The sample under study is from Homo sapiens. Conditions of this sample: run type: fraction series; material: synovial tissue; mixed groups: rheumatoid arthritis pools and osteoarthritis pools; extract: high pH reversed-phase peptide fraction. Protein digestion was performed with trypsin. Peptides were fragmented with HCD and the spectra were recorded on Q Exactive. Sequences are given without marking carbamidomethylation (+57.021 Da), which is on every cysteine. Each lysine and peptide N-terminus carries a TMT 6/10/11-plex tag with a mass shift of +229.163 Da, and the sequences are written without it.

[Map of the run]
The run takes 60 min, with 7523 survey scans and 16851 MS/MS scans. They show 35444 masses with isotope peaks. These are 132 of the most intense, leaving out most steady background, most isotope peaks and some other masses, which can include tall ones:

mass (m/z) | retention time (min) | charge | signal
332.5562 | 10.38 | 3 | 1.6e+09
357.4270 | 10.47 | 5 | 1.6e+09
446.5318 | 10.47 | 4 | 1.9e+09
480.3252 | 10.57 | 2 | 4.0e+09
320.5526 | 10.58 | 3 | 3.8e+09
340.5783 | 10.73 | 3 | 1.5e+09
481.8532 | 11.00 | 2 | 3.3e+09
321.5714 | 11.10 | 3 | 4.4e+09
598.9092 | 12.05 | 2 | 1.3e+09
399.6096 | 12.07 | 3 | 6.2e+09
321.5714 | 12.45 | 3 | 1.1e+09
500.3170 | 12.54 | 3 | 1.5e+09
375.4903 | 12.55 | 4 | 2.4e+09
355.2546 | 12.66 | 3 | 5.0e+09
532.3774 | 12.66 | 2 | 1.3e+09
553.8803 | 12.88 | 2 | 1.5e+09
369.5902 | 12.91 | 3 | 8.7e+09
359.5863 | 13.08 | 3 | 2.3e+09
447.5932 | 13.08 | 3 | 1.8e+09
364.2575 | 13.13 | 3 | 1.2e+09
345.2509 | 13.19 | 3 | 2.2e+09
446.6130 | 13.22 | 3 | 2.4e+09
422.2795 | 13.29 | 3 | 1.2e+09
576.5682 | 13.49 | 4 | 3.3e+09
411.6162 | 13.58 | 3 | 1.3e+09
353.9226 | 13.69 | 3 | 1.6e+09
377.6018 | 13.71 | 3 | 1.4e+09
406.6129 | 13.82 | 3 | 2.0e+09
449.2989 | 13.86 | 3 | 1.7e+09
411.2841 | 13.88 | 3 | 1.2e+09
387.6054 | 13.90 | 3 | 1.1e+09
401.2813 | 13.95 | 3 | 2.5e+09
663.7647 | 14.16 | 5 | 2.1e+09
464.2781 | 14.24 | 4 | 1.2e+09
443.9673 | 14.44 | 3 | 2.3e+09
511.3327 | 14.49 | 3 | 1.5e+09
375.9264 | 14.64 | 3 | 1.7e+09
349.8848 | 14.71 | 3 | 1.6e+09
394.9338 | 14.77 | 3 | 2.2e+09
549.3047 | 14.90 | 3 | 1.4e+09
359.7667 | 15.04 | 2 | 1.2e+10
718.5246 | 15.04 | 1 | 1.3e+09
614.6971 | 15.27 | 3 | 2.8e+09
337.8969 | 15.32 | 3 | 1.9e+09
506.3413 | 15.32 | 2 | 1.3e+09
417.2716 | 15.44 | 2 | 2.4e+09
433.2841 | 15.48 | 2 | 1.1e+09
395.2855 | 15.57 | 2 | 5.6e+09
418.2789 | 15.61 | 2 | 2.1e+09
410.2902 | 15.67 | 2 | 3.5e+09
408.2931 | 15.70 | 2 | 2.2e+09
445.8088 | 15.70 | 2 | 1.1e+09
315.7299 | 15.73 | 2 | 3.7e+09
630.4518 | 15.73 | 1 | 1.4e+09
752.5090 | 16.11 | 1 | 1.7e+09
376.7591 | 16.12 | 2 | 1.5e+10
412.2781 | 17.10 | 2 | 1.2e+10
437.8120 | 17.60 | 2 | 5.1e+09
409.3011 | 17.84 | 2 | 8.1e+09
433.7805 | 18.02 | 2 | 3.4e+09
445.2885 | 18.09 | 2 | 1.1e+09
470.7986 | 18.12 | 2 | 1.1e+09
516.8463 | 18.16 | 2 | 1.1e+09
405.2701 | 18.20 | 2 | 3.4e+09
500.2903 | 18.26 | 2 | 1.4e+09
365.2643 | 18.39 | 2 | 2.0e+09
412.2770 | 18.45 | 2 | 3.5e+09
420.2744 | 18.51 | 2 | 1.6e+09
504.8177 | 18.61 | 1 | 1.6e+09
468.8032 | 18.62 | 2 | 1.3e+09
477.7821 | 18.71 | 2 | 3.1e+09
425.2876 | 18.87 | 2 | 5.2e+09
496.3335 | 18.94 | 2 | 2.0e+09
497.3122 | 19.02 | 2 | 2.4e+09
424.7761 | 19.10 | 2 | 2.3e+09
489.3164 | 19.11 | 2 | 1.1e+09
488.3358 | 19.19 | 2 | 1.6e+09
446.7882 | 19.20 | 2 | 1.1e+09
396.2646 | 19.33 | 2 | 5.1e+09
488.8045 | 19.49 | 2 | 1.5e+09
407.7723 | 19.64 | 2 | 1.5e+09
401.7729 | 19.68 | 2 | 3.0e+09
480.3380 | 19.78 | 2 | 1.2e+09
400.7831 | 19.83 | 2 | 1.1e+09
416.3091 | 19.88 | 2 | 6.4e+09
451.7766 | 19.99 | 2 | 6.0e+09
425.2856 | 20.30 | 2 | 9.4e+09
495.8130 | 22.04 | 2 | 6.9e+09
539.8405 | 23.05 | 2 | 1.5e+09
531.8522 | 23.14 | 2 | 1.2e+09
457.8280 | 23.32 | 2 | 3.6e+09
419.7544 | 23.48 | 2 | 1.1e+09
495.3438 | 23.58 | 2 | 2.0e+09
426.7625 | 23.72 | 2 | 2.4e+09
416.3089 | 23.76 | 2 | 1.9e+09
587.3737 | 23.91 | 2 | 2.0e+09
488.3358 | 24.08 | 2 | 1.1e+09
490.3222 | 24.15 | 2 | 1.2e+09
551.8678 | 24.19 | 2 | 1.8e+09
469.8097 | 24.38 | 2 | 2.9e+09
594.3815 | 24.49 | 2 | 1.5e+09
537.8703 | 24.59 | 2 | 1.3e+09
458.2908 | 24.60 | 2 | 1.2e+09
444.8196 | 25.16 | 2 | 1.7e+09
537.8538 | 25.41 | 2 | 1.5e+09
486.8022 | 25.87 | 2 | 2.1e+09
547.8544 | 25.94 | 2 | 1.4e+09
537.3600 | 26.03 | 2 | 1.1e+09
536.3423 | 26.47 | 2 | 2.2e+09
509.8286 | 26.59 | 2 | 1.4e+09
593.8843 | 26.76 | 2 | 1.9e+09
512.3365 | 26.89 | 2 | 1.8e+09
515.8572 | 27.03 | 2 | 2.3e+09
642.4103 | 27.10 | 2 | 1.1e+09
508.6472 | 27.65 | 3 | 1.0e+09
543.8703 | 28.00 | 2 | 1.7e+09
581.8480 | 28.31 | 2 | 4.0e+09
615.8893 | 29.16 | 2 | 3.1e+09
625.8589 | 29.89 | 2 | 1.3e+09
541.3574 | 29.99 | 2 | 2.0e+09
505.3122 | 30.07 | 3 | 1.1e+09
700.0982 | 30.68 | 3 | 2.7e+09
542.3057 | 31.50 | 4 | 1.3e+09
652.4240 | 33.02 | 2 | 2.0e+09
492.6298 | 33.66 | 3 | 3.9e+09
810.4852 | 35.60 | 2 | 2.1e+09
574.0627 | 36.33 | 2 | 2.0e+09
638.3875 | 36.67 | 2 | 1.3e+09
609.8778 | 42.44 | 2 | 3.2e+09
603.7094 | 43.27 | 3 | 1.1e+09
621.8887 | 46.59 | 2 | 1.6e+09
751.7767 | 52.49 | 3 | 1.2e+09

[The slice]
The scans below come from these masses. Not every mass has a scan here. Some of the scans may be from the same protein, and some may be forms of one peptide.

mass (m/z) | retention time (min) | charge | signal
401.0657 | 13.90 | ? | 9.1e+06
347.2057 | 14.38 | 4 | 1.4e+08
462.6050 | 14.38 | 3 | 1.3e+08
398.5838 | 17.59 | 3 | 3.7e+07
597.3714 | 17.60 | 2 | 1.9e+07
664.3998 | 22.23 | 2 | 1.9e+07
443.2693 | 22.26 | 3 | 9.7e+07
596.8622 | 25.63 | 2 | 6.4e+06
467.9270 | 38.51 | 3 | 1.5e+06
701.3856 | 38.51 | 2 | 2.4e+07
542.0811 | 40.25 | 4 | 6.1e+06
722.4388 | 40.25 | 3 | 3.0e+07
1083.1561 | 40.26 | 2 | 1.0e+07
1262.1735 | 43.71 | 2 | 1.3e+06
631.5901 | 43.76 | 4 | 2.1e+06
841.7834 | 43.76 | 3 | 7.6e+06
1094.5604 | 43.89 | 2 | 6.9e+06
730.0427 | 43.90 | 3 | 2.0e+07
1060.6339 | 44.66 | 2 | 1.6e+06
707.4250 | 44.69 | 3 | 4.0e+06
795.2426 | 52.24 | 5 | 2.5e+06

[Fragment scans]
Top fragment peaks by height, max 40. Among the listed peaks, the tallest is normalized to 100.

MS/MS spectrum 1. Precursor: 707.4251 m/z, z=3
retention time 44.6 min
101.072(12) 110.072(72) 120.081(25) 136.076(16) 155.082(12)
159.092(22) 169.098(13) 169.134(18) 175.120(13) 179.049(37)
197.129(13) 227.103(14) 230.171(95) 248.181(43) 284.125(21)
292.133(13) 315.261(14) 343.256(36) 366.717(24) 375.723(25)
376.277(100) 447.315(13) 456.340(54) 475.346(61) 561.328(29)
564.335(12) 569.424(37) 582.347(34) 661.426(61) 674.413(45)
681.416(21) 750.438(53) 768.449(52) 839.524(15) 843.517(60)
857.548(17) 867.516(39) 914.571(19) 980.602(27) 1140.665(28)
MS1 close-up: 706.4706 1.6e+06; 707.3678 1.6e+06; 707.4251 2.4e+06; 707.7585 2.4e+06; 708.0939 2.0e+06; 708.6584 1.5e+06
Plausible peptides:
1. GPPTVSVLPEGPVWVK, probability 0.99
Annotated peaks: 155.08: internal-GP | 159.09: imm W | 169.13: internal-PV-CO | 197.13: internal-PV | 227.10: internal-PE | 230.17: whole tag | 284.13: internal-PEG | 376.28: y1 | 475.35: y2 | 564.34: b4-H2O | 582.35: b4 | 661.43: y3 | 681.42: b5 | 750.44: b6-H2O | 768.45: b6 | 839.52: a7 | 857.55: y5 | 867.52: b7 | 914.57: y6 | 980.60: b8 | 1140.67: y8

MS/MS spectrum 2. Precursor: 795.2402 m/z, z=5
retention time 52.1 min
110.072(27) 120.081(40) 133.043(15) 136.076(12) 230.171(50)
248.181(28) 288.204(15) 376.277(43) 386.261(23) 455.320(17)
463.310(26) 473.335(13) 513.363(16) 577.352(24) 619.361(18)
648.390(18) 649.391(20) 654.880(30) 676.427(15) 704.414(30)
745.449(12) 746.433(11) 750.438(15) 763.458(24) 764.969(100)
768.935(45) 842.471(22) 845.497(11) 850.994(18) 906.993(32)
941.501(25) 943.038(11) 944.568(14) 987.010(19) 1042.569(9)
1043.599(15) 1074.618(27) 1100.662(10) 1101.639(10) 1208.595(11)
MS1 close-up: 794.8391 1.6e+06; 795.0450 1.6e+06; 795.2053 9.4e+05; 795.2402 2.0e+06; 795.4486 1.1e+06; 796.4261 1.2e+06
Plausible peptides:
1. TSVQTVVVGHAVEFECLALGDPKPQVTWSK selected as M+2, probability 0.99
Annotated peaks: 110.07: imm H | 120.08: imm F | 133.04: imm C(cam) | 230.17: whole tag | 376.28: y1 | 455.32: internal-PK | 463.31: y2 | 619.36: b10++ | 649.39: y3 | 654.88: b11++ | 704.41: b12++ | 746.43: b5 | 750.44: y4 | 764.97: y9++ | 768.94: b13++ | 842.47: b14++ | 845.50: b6 | 850.99: y11++ | 906.99: b15++ | 944.57: b7 | 987.01: b16++ | 1042.57: y24+++ | 1074.62: y7 | 1100.66: b9

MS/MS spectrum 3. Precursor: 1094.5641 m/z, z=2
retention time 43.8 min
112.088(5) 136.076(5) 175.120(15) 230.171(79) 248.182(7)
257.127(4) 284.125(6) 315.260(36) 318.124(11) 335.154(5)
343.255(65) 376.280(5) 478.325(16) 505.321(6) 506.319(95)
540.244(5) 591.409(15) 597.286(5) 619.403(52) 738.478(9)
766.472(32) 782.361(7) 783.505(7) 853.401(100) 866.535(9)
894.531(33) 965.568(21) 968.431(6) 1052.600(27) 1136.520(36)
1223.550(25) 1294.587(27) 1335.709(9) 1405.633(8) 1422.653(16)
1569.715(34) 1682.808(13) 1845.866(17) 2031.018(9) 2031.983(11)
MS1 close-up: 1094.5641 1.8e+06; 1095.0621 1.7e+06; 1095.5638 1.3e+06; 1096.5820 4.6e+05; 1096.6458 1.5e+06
Plausible peptides:
1. LYIFQASPADAGQYVCR, probability 0.99
Annotated peaks: 112.09: imm R-NH3 | 136.08: imm Y | 175.12: y1 | 230.17: whole tag | 257.13: internal-AGQ | 284.13: internal-PAD | 315.26: a1 | 318.12: y2-NH3 | 335.15: y2 | 343.26: b1 | 478.33: a2 | 506.32: b2 | 540.24: internal-PADAGQ | 591.41: a3 | 597.29: y4 | 619.40: b3 | 738.48: a4 | 766.47: b4 | 782.36: y6 | 853.40: y7 | 866.54: a5 | 894.53: b5 | 965.57: b6 | 968.43: y8 | 1052.60: b7 | 1136.52: y10 | 1223.55: y11 | 1294.59: y12 | 1335.71: b10 | 1405.63: y13-NH3 | 1422.65: y13 | 1569.72: y14 | 1682.81: y15 | 1845.87: y16

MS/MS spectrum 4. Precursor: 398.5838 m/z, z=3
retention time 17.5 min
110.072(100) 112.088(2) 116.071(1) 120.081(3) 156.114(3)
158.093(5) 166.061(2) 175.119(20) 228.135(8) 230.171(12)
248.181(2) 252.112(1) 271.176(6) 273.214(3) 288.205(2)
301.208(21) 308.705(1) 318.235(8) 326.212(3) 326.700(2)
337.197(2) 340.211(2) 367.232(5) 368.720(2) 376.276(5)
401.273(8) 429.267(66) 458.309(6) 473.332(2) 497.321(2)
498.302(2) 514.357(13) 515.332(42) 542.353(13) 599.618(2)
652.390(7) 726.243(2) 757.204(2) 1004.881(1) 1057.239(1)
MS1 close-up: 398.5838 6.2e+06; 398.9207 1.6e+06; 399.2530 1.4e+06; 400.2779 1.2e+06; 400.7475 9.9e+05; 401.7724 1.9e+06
Plausible peptides:
1. AQIHGGILR, probability 0.99
Annotated peaks: 110.07: imm H | 112.09: imm R-NH3 | 158.09: y1-NH3 | 175.12: y1 | 228.14: internal-GGI | 230.17: whole tag | 252.11: internal-HGG | 271.18: y2-NH3 | 273.21: a1 | 288.21: y2 | 301.21: b1 | 326.70: y6++ | 340.21: b4++ | 368.72: b5++ | 401.27: a2 | 429.27: b2 | 458.31: y4 | 498.30: y5-NH3 | 514.36: a3 | 515.33: y5 | 542.35: b3 | 652.39: y6

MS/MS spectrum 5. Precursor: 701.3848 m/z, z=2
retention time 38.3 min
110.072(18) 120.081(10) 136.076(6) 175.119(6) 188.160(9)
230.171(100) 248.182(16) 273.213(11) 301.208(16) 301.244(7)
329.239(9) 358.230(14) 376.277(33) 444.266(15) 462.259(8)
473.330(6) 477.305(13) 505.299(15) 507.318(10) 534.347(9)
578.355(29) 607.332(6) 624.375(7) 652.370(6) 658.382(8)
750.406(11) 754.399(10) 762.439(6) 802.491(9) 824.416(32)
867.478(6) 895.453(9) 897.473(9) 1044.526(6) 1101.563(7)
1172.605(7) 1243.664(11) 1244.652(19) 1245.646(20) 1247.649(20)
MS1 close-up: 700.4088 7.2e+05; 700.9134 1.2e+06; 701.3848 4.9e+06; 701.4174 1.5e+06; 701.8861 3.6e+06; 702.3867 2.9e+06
Plausible peptides:
1. AGFFGDAMK, probability 0.99
Annotated peaks: 120.08: imm F | 230.17: whole tag | 273.21: a1 | 301.21: b1 | 358.23: b2 | 376.28: y1 | 477.31: a3 | 505.30: b3 | 507.32: y2 | 578.36: y3 | 624.38: a4 | 652.37: b4 | 750.41: y5 | 824.42: b6 | 895.45: b7 | 897.47: y6 | 1101.56: y8

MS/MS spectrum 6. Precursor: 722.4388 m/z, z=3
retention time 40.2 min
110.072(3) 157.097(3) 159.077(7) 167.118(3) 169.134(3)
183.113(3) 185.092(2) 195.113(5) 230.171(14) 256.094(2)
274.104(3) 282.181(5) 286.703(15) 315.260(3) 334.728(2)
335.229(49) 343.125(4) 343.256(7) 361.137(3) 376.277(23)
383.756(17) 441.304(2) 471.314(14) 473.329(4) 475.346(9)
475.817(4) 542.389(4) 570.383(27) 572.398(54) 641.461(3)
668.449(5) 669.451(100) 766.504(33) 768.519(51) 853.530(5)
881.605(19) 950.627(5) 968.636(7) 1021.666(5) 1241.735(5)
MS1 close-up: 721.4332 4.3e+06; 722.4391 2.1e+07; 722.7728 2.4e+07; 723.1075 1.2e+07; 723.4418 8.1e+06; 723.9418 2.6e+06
Plausible peptides:
1. IQVVVLSASDASPPPVK, probability 0.99
Annotated peaks: 157.10: internal-SP-CO | 159.08: internal-SA | 167.12: internal-PP-CO | 185.09: internal-SP | 195.11: internal-PP | 230.17: whole tag | 256.09: internal-ASD-H2O | 274.10: internal-ASD | 286.70: y3++ | 315.26: a1 | 335.23: y4++ | 343.26: b1 | 361.14: internal-SASD | 376.28: y1 | 383.76: y5++ | 471.31: b2 | 475.35: y2 | 542.39: a3 | 570.38: b3 | 572.40: y3 | 641.46: a4 | 669.45: b4 | 766.50: y5 | 768.52: b5 | 853.53: y6 | 881.61: b6 | 950.63: b7-H2O | 968.64: b7 | 1021.67: b8-H2O | 1241.74: b10

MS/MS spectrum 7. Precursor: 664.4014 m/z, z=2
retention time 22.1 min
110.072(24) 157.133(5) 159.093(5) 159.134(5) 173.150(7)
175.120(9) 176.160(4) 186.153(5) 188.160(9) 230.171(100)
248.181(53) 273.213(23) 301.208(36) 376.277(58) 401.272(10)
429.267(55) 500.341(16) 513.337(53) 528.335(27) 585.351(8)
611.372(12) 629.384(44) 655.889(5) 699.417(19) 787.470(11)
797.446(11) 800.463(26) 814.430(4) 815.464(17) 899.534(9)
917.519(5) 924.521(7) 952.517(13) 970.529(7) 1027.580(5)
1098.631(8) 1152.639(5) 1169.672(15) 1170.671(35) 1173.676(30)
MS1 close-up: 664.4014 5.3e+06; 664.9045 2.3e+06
Plausible peptides:
1. AQVTWHK, probability 0.99
Annotated peaks: 110.07: imm H | 159.09: imm W | 230.17: whole tag | 273.21: a1 | 301.21: b1 | 376.28: y1 | 401.27: a2 | 429.27: b2 | 500.34: a3 | 513.34: y2 | 528.34: b3 | 611.37: b4-H2O | 629.38: b4 | 655.89: prec-NH3++ | 699.42: y3 | 787.47: a5 | 797.45: b5-H2O | 800.46: y4 | 815.46: b5 | 899.53: y5 | 952.52: b6

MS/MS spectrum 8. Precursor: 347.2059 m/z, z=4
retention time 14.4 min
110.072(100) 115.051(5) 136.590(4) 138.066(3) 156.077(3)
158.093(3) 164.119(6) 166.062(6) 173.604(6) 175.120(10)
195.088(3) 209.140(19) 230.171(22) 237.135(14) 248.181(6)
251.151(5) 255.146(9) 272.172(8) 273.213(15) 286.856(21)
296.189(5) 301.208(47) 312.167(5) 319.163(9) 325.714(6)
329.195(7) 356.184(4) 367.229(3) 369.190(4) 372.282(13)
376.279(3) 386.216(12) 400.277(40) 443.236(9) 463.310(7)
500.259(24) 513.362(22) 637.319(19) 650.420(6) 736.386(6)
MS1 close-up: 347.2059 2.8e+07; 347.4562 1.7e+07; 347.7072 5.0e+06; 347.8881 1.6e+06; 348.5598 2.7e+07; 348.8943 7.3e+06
Plausible peptides:
1. AVLHVHGGGGPR, probability 0.99
Annotated peaks: 110.07: imm H | 115.05: internal-GG | 136.59: y2++ | 158.09: y1-NH3 | 175.12: y1 | 195.09: internal-HG | 209.14: internal-HV-CO | 230.17: whole tag | 237.14: internal-HV | 251.15: internal-LH | 255.15: y2-NH3 | 272.17: y2 | 273.21: a1 | 296.19: b6+++ | 301.21: b1 | 312.17: y3-NH3 | 319.16: y7++ | 325.71: b4++ | 329.20: y3 | 369.19: y4-NH3 | 372.28: a2 | 386.22: y4 | 400.28: b2 | 443.24: y5 | 500.26: y6 | 513.36: b3 | 637.32: y7 | 650.42: b4 | 736.39: y8

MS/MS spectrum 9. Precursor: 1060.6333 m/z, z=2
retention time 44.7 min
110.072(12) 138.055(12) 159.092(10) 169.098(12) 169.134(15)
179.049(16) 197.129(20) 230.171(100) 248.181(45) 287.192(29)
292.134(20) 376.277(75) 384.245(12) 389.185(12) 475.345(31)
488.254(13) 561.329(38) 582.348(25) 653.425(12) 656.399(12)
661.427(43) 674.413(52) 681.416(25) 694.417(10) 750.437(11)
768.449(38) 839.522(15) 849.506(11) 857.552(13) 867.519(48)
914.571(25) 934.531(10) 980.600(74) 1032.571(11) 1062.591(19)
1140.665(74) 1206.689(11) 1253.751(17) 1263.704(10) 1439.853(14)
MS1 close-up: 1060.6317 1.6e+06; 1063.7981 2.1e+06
The same neutral mass as scan 1, in a different charge state and at about the same time. Recurring here: that scan's b7, b8, y1, y2, y3, y5, y6 and y8.
Plausible peptides:
1. GPPTVSVLPEGPVWVK, probability 0.99
Annotated peaks: 159.09: imm W | 169.13: internal-PV-CO | 197.13: internal-PV | 230.17: whole tag | 287.19: b1 | 376.28: y1 | 384.25: b2 | 475.35: y2 | 582.35: b4 | 653.43: a5 | 661.43: y3 | 681.42: b5 | 750.44: b6-H2O | 768.45: b6 | 839.52: a7 | 849.51: b7-H2O | 857.55: y5 | 867.52: b7 | 914.57: y6 | 980.60: b8 | 1140.67: y8 | 1206.69: b10 | 1253.75: y9 | 1439.85: y11

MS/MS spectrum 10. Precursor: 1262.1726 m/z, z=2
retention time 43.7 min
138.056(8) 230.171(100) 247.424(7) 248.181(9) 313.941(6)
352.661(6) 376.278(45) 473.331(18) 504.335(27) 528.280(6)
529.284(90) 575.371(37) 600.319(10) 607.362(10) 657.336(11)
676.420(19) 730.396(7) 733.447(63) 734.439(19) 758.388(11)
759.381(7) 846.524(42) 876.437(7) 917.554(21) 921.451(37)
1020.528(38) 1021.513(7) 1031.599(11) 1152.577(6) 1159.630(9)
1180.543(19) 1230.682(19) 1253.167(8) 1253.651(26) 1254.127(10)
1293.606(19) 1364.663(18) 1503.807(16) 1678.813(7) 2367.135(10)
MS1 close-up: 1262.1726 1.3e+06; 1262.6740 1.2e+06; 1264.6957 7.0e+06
Plausible peptides:
1. PSDAGTYVCLAQNALGTAQK, probability 0.99
Annotated peaks: 230.17: whole tag | 376.28: y1 | 504.34: y2 | 529.28: b3 | 575.37: y3 | 600.32: b4 | 657.34: b5 | 676.42: y4 | 730.40: a6 | 733.45: y5 | 758.39: b6 | 846.52: y6 | 917.55: y7 | 921.45: b7 | 1020.53: b8 | 1031.60: y8 | 1180.54: b9 | 1230.68: y10 | 1253.17: prec-H2O++ | 1253.65: prec-NH3++ | 1364.66: b11 | 1503.81: y12

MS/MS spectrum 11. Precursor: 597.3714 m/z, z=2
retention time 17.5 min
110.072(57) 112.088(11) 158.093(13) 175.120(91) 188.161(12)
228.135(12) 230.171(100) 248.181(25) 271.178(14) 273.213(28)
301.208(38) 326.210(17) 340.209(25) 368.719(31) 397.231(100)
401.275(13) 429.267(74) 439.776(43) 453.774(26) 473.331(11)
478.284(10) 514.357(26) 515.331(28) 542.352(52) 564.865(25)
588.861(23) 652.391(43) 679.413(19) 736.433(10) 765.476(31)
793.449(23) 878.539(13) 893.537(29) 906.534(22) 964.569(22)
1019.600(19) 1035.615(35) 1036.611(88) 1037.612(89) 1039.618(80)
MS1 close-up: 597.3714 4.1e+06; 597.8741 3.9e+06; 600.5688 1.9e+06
The same neutral mass as scan 4, at another charge and at about the same time. Recurring here: scan 4's b1, b2, b3, b4++, b5++, y1, y5 and y6.
Plausible peptides:
1. AQIHGGILR, probability 0.99
Annotated peaks: 110.07: imm H | 112.09: imm R-NH3 | 158.09: y1-NH3 | 175.12: y1 | 228.14: internal-GGI | 230.17: whole tag | 271.18: y2-NH3 | 273.21: a1 | 301.21: b1 | 340.21: b4++ | 368.72: b5++ | 397.23: b6++ | 401.28: a2 | 429.27: b2 | 453.77: b7++ | 514.36: a3 | 515.33: y5 | 542.35: b3 | 588.86: prec-NH3++ | 652.39: y6 | 679.41: b4 | 736.43: b5 | 765.48: y7 | 793.45: b6 | 878.54: a7 | 893.54: y8 | 906.53: b7

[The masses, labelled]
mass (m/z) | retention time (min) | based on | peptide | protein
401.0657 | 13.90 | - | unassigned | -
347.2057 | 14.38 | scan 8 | AVLHVHGGGGPR | HSPG2
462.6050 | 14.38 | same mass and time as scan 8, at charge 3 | AVLHVHGGGGPR | HSPG2
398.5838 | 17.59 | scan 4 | AQIHGGILR | HSPG2
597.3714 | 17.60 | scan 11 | AQIHGGILR | HSPG2
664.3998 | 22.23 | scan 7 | AQVTWHK | HSPG2
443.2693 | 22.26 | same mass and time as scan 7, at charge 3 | AQVTWHK | HSPG2
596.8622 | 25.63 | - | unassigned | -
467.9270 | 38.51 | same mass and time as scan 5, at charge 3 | AGFFGDAMK | HSPG2
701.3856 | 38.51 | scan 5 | AGFFGDAMK | HSPG2
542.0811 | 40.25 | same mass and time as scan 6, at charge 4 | IQVVVLSASDASPPPVK | HSPG2
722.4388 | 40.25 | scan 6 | IQVVVLSASDASPPPVK | HSPG2
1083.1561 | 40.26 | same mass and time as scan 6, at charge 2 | IQVVVLSASDASPPPVK | HSPG2
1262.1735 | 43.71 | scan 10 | PSDAGTYVCLAQNALGTAQK | HSPG2
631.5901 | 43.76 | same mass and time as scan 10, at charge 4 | PSDAGTYVCLAQNALGTAQK | HSPG2
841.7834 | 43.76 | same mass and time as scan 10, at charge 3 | PSDAGTYVCLAQNALGTAQK | HSPG2
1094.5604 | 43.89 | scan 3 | LYIFQASPADAGQYVCR | HSPG2
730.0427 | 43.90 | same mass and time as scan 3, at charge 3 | LYIFQASPADAGQYVCR | HSPG2
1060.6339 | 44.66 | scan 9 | GPPTVSVLPEGPVWVK | HSPG2
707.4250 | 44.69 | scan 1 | GPPTVSVLPEGPVWVK | HSPG2
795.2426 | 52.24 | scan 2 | TSVQTVVVGHAVEFECLALGDPKPQVTWSK selected as M+2 | HSPG2

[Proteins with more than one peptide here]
- Scans 1, 2, 3, 4, 5, 6, 7, 8, 9, 10 and 11: 9 peptides of Basement membrane-specific heparan sulfate proteoglycan core protein (HSPG2, P98160). These scans cover residues 797-805, 1911-1919, 1946-1957, 2038-2054, 2181-2187, 2296-2312, 3110-3125, 3177-3196 and 3495-3524 of its 4391 residues.